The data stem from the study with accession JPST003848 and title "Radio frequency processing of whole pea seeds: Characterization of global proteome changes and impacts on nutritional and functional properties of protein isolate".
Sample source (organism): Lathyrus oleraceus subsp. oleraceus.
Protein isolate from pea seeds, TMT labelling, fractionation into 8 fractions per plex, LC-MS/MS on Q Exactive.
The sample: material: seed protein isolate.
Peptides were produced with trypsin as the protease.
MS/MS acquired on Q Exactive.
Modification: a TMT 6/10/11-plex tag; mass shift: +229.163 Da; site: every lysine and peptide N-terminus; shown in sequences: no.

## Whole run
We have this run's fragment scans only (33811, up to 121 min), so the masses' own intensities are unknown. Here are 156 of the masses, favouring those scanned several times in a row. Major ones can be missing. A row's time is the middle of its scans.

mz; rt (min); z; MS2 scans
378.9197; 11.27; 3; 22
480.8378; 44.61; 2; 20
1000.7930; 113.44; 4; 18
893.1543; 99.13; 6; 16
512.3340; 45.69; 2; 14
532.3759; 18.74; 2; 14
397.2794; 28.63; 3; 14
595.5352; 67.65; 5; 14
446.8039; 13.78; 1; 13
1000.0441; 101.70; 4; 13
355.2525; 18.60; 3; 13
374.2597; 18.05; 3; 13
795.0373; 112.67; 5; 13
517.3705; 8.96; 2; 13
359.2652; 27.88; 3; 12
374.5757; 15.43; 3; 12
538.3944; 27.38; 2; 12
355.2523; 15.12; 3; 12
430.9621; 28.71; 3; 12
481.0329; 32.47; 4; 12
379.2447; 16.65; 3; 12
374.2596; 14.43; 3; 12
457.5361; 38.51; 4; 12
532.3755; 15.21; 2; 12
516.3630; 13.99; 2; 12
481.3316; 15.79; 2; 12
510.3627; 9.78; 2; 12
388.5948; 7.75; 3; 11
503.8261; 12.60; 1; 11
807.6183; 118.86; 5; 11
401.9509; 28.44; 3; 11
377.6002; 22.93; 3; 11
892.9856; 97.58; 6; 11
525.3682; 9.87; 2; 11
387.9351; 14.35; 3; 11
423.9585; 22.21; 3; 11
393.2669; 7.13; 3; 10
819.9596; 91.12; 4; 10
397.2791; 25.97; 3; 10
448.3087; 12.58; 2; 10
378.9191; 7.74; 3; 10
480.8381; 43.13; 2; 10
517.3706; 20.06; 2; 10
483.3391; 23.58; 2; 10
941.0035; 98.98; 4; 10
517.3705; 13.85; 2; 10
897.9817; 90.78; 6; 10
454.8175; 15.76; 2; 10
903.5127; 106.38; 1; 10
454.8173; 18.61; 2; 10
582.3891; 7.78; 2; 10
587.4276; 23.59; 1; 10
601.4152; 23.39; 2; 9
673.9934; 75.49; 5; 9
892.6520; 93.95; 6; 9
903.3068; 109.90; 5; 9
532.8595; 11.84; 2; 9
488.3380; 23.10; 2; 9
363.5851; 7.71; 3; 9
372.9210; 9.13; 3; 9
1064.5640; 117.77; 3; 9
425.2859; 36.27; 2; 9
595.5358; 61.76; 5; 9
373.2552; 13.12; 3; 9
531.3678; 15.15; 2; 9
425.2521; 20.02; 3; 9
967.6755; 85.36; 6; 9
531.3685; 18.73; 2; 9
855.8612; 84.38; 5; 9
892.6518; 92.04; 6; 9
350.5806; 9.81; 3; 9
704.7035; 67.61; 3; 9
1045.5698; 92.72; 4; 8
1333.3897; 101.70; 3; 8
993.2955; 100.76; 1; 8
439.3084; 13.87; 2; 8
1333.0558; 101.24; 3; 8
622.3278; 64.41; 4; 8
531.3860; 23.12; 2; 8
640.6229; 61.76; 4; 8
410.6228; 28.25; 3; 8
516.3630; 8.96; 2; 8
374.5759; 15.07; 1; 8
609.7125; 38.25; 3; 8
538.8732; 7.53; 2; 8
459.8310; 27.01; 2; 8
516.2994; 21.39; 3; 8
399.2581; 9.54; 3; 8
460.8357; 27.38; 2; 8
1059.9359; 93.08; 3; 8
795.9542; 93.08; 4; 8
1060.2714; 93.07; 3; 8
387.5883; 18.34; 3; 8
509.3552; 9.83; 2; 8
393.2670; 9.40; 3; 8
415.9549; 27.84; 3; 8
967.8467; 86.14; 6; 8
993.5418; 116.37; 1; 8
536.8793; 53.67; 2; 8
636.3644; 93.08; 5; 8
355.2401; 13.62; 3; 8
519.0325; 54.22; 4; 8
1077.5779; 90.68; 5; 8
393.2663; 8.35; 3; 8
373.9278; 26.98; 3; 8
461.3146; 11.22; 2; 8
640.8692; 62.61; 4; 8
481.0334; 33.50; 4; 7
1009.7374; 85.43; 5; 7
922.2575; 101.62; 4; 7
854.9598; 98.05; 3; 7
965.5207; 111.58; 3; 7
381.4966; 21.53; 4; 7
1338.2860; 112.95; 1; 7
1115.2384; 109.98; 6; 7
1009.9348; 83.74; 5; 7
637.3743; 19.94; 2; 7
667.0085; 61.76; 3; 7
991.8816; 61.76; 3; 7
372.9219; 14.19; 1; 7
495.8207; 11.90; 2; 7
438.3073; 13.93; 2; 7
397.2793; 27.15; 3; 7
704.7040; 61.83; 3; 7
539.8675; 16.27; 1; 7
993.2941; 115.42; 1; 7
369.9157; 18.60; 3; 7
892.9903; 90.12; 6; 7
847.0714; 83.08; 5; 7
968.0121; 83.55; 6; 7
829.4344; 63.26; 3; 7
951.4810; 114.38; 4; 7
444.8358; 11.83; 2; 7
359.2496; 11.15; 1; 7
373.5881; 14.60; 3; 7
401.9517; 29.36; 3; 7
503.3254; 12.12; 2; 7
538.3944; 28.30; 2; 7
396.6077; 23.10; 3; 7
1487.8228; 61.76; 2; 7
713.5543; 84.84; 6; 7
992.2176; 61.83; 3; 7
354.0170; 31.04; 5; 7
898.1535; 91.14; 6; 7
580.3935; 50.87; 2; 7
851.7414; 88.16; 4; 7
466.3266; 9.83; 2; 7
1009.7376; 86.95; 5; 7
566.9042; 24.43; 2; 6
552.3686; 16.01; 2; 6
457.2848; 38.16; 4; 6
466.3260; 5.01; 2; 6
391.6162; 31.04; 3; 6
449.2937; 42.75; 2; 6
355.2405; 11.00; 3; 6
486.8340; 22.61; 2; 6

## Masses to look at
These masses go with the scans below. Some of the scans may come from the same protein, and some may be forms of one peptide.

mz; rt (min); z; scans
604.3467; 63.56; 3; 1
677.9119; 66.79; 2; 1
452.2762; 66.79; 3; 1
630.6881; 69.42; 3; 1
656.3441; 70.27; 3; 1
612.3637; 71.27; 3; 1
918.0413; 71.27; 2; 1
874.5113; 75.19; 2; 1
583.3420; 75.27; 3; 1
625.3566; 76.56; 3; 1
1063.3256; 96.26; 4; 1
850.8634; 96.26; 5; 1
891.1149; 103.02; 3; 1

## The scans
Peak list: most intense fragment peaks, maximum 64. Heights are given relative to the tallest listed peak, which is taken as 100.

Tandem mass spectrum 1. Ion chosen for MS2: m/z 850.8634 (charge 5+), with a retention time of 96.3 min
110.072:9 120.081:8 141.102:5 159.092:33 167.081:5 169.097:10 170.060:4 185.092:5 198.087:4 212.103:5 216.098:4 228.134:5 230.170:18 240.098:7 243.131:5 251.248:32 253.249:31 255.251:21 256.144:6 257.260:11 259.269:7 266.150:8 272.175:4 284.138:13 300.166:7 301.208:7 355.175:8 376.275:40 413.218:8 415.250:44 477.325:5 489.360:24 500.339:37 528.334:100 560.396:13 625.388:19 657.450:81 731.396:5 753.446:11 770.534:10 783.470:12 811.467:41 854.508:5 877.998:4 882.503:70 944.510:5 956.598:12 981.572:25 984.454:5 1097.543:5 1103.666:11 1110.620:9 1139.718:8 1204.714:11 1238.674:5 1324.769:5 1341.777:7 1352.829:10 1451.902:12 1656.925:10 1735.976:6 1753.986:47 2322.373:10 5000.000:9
Identified fragments: 528.33 -> b3, 657.45 -> y4, 882.50 -> b6, 1753.99 -> y14, 415.25 -> b2, 811.47 -> b5, 376.28 -> y1, 500.34 -> a3, 159.09 -> immonium W, 981.57 -> b7, 489.36 -> y2, 625.39 -> b4, 230.17 -> cleaved tag, 560.40 -> y3, 284.14 -> internal PW, 783.47 -> a5, 956.60 -> y7, 1204.71 -> y9, 1103.67 -> y8, 770.53 -> y5, 169.10 -> internal PA, 1656.93 -> y13, 1110.62 -> b8, 110.07 -> immonium H, 413.22 -> internal PPAF, 266.15 -> internal PPA, 120.08 -> immonium F, 355.18 -> internal PWA, 1341.78 -> y10, 301.21 -> b1, 256.14 -> internal PW-CO, 1735.98 -> y14-H2O, 854.51 -> a6, 185.09 -> internal SP, 141.10 -> internal PA-CO, 228.13 -> internal NI, 167.08 -> internal SP-H2O, 1238.67 -> b9, 216.10 -> internal QS, 198.09 -> internal QS-H2O
Assignment: ANIPWAVEQNSTTLEWLVQSPPAFHTFGELPAIK
Chance of being right: 0.99

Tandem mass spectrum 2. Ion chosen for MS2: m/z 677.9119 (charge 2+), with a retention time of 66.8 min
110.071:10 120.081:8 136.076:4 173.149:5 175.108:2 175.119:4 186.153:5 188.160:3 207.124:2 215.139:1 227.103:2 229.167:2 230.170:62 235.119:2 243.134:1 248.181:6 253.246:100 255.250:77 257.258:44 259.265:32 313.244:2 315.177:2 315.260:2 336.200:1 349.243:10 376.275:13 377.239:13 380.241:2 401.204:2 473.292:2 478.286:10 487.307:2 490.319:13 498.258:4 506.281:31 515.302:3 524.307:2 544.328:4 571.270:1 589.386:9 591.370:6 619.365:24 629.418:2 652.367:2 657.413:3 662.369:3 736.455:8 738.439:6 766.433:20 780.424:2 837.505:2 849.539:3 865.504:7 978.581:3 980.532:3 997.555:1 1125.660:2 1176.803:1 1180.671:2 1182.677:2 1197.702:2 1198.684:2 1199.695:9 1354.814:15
Identified fragments: 230.17 -> cleaved tag, 506.28 -> b2, 619.37 -> b3, 766.43 -> b4, 1354.81 -> precursor, 377.24 -> b1, 376.28 -> y1, 490.32 -> y2, 349.24 -> a1, 478.29 -> a2, 589.39 -> y3, 120.08 -> immonium F, 736.46 -> y4, 865.50 -> b5, 738.44 -> a4, 591.37 -> a3, 849.54 -> y5, 978.58 -> y6, 837.51 -> a5, 473.29 -> y2-NH3
Assignment: FELFVNK
Chance of being right: 0.99

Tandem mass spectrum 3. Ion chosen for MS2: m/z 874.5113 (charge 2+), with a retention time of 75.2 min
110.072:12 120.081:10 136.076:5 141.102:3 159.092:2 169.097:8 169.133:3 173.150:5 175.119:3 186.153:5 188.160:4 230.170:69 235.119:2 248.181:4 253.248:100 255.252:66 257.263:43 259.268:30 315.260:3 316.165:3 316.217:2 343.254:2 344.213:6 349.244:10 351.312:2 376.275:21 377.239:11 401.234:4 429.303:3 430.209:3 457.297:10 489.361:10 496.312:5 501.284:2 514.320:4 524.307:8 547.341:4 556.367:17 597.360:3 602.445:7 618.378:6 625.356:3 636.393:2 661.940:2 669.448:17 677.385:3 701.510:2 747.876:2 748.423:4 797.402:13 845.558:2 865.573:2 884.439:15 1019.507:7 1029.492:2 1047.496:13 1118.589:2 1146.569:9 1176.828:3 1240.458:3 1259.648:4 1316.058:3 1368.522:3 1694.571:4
Identified fragments: 230.17 -> cleaved tag, 376.28 -> y1, 884.44 -> b6, 1047.50 -> b7, 797.40 -> b5, 377.24 -> b1, 120.08 -> immonium F, 349.24 -> a1, 489.36 -> y2, 1146.57 -> b8, 524.31 -> b2, 1019.51 -> a7, 602.45 -> y3, 136.08 -> immonium Y, 496.31 -> a2, 1259.65 -> b9, 597.36 -> a3, 677.39 -> y10-H2O 2+, 625.36 -> b3, 1029.49 -> b7-H2O, 701.51 -> y4
Assignment: FFTGDSYVILK
Chance of being right: 0.90

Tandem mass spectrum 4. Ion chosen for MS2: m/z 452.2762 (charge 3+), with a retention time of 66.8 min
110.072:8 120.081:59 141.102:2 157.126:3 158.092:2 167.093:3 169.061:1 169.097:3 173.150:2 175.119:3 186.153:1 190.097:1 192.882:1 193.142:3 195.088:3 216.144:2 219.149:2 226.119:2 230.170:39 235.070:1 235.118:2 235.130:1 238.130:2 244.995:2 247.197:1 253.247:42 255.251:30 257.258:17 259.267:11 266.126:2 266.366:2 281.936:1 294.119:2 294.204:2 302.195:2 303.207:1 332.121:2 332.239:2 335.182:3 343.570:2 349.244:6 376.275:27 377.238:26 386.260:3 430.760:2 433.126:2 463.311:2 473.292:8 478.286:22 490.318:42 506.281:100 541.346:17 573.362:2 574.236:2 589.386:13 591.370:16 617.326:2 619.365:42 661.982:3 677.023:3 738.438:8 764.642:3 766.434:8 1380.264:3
Same neutral mass as scan 2, at another charge and at about the same time. The peaks in common include scan 2's b1, b2, b3, b4, y1, y2 and y3.
Identified fragments: 506.28 -> b2, 120.08 -> immonium F, 619.37 -> b3, 490.32 -> y2, 230.17 -> cleaved tag, 376.28 -> y1, 377.24 -> b1, 478.29 -> a2, 591.37 -> a3, 589.39 -> y3, 473.29 -> y2-NH3, 738.44 -> a4, 766.43 -> b4, 349.24 -> a1
Assignment: FELFVNK
Chance of being right: 0.99

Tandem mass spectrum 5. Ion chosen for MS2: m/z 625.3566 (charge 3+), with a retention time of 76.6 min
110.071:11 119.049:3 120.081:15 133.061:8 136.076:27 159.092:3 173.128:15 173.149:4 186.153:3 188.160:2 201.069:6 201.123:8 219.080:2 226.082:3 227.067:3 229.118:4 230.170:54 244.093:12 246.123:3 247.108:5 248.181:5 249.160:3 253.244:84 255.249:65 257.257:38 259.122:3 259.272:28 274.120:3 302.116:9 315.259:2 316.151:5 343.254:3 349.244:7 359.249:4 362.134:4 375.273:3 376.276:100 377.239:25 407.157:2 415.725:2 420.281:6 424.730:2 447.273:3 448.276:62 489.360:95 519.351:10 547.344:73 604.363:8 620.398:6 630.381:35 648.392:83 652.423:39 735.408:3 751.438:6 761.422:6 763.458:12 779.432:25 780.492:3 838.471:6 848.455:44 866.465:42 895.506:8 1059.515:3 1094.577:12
Identified fragments: 376.28 -> y1, 489.36 -> y2, 648.39 -> b4, 547.34 -> b3, 448.28 -> b2, 230.17 -> cleaved tag, 848.46 -> b6-H2O, 866.47 -> b6, 652.42 -> y3, 630.38 -> b4-H2O, 136.08 -> immonium Y, 779.43 -> b5, 377.24 -> b1, 120.08 -> immonium F, 173.13 -> internal VT-CO, 763.46 -> y4-NH3, 1094.58 -> b8, 244.09 -> internal DQ, 519.35 -> a3, 895.51 -> y5, 201.12 -> internal VT, 349.24 -> a1, 761.42 -> b5-H2O, 751.44 -> a5, 838.47 -> a6, 620.40 -> a4, 201.07 -> internal MS-H2O, 420.28 -> a2, 316.15 -> internal SID, 229.12 -> internal ID, 359.25 -> y1-NH3, 407.16 -> internal DQY, 219.08 -> internal MS
Assignment: FAVTMSIDQYIK
Chance of being right: 0.99

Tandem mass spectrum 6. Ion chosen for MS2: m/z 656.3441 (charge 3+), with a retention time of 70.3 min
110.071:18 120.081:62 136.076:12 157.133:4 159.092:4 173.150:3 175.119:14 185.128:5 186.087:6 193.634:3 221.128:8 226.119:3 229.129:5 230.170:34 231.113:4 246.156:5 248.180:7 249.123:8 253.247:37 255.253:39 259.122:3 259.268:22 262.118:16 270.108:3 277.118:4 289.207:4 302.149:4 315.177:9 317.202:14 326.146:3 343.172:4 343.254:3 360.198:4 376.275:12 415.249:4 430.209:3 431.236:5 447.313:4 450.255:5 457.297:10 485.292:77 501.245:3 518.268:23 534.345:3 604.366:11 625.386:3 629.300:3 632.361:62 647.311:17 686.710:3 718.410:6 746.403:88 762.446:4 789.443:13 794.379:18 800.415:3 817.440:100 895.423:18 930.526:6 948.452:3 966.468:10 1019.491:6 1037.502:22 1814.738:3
Identified fragments: 817.44 -> b6, 746.40 -> b5, 485.29 -> b3, 120.08 -> immonium F, 632.36 -> b4, 230.17 -> cleaved tag, 518.27 -> y5, 1037.50 -> y10, 794.38 -> y7, 895.42 -> y8, 647.31 -> y6, 262.12 -> internal FN, 175.12 -> y1, 317.20 -> b1, 789.44 -> a6, 604.37 -> a4, 457.30 -> a3, 966.47 -> y9, 249.12 -> internal TF, 221.13 -> internal TF-CO, 930.53 -> b7, 186.09 -> internal NA, 718.41 -> a5, 1019.49 -> y10-H2O, 431.24 -> y4, 246.16 -> y2, 229.13 -> y2-NH3, 185.13 -> internal AL, 277.12 -> internal FE, 157.13 -> internal AL-CO, 360.20 -> y3, 343.17 -> y3-NH3, 289.21 -> a1, 231.11 -> internal TF-H2O, 948.45 -> y9-H2O, 800.42 -> b6-NH3, 430.21 -> internal PAFN, 629.30 -> y6-H2O, 501.25 -> y5-NH3
Assignment: SPAFNALAATFESANAR
Chance of being right: 0.99

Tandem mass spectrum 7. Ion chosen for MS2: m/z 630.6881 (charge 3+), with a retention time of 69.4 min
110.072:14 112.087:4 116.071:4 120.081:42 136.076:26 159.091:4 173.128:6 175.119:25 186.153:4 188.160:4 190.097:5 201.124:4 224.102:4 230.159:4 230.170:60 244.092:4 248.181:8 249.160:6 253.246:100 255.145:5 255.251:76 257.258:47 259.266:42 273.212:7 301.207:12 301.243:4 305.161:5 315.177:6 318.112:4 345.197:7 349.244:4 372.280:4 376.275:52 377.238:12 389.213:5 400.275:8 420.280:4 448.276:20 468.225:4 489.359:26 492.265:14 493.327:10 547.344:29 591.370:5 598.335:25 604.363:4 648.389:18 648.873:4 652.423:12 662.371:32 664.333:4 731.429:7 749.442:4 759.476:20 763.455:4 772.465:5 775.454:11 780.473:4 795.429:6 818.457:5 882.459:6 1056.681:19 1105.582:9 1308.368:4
Relative to scan 5, the neutral mass is about 15.99 Da heavier. Shared peaks include scan 5's b1, b2, b3, b4, y1, y2 and y3. Moved by the same mass: scan 5's b5 to 795.43, b6 to 882.46.
Identified fragments: 230.17 -> cleaved tag, 376.28 -> y1, 120.08 -> immonium F, 547.34 -> b3, 136.08 -> immonium Y, 489.36 -> y2, 448.28 -> b2, 648.39 -> b4, 377.24 -> b1, 652.42 -> y3, 731.43 -> b5-CH4SO, 882.46 -> b6, 795.43 -> b5, 818.46 -> b6-CH4SO, 349.24 -> a1, 763.46 -> y4-NH3, 420.28 -> a2
Assignment: FAVTM[+15.9949]SIDQYIK
Chance of being right: 0.99

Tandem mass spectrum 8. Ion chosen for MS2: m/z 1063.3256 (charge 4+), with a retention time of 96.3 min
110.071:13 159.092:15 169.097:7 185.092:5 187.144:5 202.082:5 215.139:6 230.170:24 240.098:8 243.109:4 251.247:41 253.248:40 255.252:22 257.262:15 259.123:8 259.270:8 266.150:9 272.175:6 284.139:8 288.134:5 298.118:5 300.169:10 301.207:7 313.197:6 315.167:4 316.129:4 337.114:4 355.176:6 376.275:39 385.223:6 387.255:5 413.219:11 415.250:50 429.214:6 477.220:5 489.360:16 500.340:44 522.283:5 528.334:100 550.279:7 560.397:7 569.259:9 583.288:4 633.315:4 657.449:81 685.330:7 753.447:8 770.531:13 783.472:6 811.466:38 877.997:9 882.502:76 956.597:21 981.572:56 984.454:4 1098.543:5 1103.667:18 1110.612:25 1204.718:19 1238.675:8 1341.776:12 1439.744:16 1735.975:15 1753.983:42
The same neutral mass as scan 1, in a different charge state and at about the same time. Shared peaks include that scan's y3, y4, y5, y7, y8, y9, y10 and y14.
Identified fragments: 528.33 -> b3, 657.45 -> y4, 882.50 -> b6, 981.57 -> b7, 415.25 -> b2, 500.34 -> a3, 1753.98 -> y14, 376.28 -> y1, 811.47 -> b5, 1110.61 -> b8, 230.17 -> cleaved tag, 956.60 -> y7, 1204.72 -> y9, 1103.67 -> y8, 489.36 -> y2, 1439.74 -> b11, 159.09 -> immonium W, 1735.98 -> y14-H2O, 770.53 -> y5, 110.07 -> immonium H, 1341.78 -> y10, 413.22 -> internal PPAF, 300.17 -> internal WL, 266.15 -> internal PPA, 284.14 -> internal PW, 1238.68 -> b9, 550.28 -> internal PPAFH, 560.40 -> y3, 169.10 -> internal PA, 301.21 -> b1, 215.14 -> internal TL, 355.18 -> internal PWA, 429.21 -> internal LEW, 783.47 -> a5, 272.18 -> internal WL-CO, 185.09 -> internal SP, 187.14 -> internal TL-CO, 202.08 -> internal NS, 387.26 -> a2, 298.12 -> internal EW-H2O, 288.13 -> internal EW-CO, 583.29 -> internal PWAVE, 315.17 -> internal VQS, 316.13 -> internal EW, 243.11 -> internal QN
Assignment: ANIPWAVEQNSTTLEWLVQSPPAFHTFGELPAIK
Chance of being right: 0.99

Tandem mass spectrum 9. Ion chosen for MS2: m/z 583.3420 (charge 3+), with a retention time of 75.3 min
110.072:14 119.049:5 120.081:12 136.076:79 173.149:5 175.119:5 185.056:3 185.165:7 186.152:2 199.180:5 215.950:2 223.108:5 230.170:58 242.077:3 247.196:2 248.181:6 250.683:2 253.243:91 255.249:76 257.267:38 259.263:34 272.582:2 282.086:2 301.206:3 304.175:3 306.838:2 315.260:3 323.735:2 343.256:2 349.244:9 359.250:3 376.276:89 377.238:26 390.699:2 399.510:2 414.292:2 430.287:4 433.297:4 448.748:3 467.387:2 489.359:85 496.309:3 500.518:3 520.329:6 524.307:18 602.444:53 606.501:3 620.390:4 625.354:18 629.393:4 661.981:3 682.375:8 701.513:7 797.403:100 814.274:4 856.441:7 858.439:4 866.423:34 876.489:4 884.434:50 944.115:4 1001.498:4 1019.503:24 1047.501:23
Same neutral mass as scan 3, at another charge and at about the same time. The peaks in common include that scan's b3, b5, b6, b7, y1, y2, y3 and y4.
Identified fragments: 797.40 -> b5, 376.28 -> y1, 489.36 -> y2, 136.08 -> immonium Y, 230.17 -> cleaved tag, 602.44 -> y3, 884.43 -> b6, 866.42 -> b6-H2O, 377.24 -> b1, 1019.50 -> a7, 1047.50 -> b7, 625.35 -> b3, 524.31 -> b2, 120.08 -> immonium F, 349.24 -> a1, 682.38 -> b4, 856.44 -> a6, 701.51 -> y4, 359.25 -> y1-NH3, 496.31 -> a2
Assignment: FFTGDSYVILK
Chance of being right: 0.99

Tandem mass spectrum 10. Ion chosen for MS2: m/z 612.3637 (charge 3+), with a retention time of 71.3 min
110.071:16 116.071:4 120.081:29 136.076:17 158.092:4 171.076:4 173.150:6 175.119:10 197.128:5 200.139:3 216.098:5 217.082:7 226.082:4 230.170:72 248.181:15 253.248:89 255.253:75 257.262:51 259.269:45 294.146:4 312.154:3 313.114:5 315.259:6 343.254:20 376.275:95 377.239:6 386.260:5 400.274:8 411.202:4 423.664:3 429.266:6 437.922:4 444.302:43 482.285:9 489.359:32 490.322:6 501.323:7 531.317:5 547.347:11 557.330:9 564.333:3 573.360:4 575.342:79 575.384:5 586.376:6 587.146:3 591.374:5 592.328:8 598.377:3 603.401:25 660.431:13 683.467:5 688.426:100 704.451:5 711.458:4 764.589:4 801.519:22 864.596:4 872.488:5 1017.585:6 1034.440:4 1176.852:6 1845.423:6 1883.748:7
Identified fragments: 688.43 -> b4, 376.28 -> y1, 575.34 -> b3, 230.17 -> cleaved tag, 444.30 -> b2, 489.36 -> y2, 603.40 -> y3, 343.25 -> b1, 660.43 -> a4, 547.35 -> a3, 557.33 -> b3-H2O, 217.08 -> internal TD, 315.26 -> a1, 586.38 -> y3-NH3, 1017.59 -> b7, 216.10 -> internal SQ
Assignment: LTMLLTDSQNIK
Chance of being right: 0.99

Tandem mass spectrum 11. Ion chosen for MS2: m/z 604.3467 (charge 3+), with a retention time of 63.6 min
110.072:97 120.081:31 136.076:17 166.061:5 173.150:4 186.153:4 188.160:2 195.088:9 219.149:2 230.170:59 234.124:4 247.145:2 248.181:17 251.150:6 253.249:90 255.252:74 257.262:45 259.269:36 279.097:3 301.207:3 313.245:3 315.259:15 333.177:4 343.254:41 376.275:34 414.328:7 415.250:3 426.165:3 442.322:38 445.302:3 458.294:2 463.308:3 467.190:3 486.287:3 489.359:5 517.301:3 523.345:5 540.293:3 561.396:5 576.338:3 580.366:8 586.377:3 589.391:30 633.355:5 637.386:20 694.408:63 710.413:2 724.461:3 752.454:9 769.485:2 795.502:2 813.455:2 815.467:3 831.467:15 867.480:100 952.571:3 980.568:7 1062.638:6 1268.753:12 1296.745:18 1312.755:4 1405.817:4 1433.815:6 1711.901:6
Identified fragments: 867.48 -> b5, 110.07 -> immonium H, 694.41 -> y5, 230.17 -> cleaved tag, 343.25 -> b1, 442.32 -> b2, 376.28 -> y1, 120.08 -> immonium F, 589.39 -> b3, 637.39 -> y4, 136.08 -> immonium Y, 831.47 -> y6, 315.26 -> a1, 195.09 -> internal HG, 752.45 -> b4, 580.37 -> y3, 980.57 -> b6, 414.33 -> a2, 251.15 -> internal LH, 561.40 -> a3, 523.35 -> y2, 279.10 -> internal YD, 952.57 -> a6, 724.46 -> a4, 426.17 -> internal FYD, 219.15 -> internal VF-CO, 247.15 -> internal VF
Assignment: LVFYDLHGGGFK
Chance of being right: 0.99

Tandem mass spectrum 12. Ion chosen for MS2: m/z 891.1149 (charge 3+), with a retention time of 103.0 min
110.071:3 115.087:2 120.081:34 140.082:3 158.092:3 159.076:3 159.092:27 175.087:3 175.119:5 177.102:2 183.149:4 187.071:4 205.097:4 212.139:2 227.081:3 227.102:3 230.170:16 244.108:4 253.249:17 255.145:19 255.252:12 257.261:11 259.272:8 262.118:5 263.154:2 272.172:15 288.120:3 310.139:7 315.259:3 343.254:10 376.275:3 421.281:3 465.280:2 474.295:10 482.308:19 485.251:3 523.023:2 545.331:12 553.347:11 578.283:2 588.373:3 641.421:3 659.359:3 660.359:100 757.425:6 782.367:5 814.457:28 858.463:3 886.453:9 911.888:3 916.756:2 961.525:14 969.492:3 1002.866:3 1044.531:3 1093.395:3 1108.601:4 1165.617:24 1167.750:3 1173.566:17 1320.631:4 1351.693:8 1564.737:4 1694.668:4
Identified fragments: 660.36 -> b4, 120.08 -> immonium F, 814.46 -> y8, 159.09 -> immonium W, 1165.62 -> y11, 482.31 -> y4, 255.15 -> y2-NH3, 1173.57 -> b9, 230.17 -> cleaved tag, 272.17 -> y2, 961.53 -> y9, 545.33 -> b3, 553.35 -> y5, 474.30 -> b2, 343.25 -> b1, 886.45 -> b6, 1351.69 -> y12, 175.12 -> y1, 262.12 -> internal FGG, 187.07 -> internal AD, 1320.63 -> b10, 1108.60 -> y10, 244.11 -> internal WG, 205.10 -> internal GF, 315.26 -> a1, 858.46 -> a6, 227.10 -> internal PE, 1044.53 -> b8, 159.08 -> internal TG, 969.49 -> b7-H2O, 158.09 -> y1-NH3, 288.12 -> internal ETG, 177.10 -> internal GF-CO, 465.28 -> y4-NH3
Assignment: LMADPETGEFWGFFGGFAPLPR
Chance of being right: 0.99

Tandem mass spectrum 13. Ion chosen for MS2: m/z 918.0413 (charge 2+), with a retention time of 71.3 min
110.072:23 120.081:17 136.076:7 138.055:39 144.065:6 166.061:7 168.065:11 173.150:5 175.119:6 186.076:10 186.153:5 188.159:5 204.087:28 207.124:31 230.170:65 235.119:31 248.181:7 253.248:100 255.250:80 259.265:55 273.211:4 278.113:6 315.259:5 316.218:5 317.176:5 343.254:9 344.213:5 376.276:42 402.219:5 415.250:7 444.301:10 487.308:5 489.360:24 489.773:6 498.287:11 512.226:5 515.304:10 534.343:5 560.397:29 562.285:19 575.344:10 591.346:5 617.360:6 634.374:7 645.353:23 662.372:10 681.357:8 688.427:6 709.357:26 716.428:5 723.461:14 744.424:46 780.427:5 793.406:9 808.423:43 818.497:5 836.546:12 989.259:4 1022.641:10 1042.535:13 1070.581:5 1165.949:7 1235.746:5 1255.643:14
Same neutral mass as scan 10, in a different charge state and at about the same time. Shared peaks include scan 10's b1, b2, b3, b4, y1 and y2.
Identified fragments: 230.17 -> cleaved tag, 376.28 -> y1, 489.36 -> y2, 575.34 -> b3, 444.30 -> b2, 343.25 -> b1, 688.43 -> b4, 315.26 -> a1, 818.50 -> y5
Assignment: LTMLLTDSQNIK
Chance of being right: 0.90

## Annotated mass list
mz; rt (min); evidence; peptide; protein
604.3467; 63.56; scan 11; LVFYDLHGGGFK; Lysine--tRNA ligase (A0A9D5GYN3)
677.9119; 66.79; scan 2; FELFVNK; Lysine--tRNA ligase (A0A9D5GYN3)
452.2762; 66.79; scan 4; FELFVNK; Lysine--tRNA ligase (A0A9D5GYN3)
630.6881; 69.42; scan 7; FAVTM[+15.9949]SIDQYIK; Lysine--tRNA ligase (A0A9D5GYN3)
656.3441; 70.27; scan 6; SPAFNALAATFESANAR; Villin-4 (A0A9D5GYM0)
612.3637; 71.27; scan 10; LTMLLTDSQNIK; Lysine--tRNA ligase (A0A9D5GYN3)
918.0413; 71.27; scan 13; LTMLLTDSQNIK; Lysine--tRNA ligase (A0A9D5GYN3)
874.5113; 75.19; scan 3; FFTGDSYVILK; Villin-4 (A0A9D5GYM0)
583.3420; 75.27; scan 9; FFTGDSYVILK; Villin-4 (A0A9D5GYM0)
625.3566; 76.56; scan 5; FAVTMSIDQYIK; Lysine--tRNA ligase (A0A9D5GYN3)
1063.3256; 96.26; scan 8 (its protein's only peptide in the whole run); ANIPWAVEQNSTTLEWLVQSPPAFHTFGELPAIK; COX1 (rests on one peptide)
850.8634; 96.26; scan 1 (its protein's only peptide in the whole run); ANIPWAVEQNSTTLEWLVQSPPAFHTFGELPAIK; COX1 (rests on one peptide)
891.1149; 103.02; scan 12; LMADPETGEFWGFFGGFAPLPR; Villin-4 (A0A9D5GYM0)

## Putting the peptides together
- Scans 2, 4, 5, 7, 10, 11 and 13: 4 peptides of Lysine--tRNA ligase (KIW84_014071, A0A9D5GYN3). These scans cover residues 92-103, 135-146, 504-510 and 572-583 of its 595 residues.
- Scans 3, 6, 9 and 12: 3 peptides of Villin-4 (KIW84_014048, A0A9D5GYM0). These scans cover residues 42-52, 218-239 and 786-802 of its 961 residues.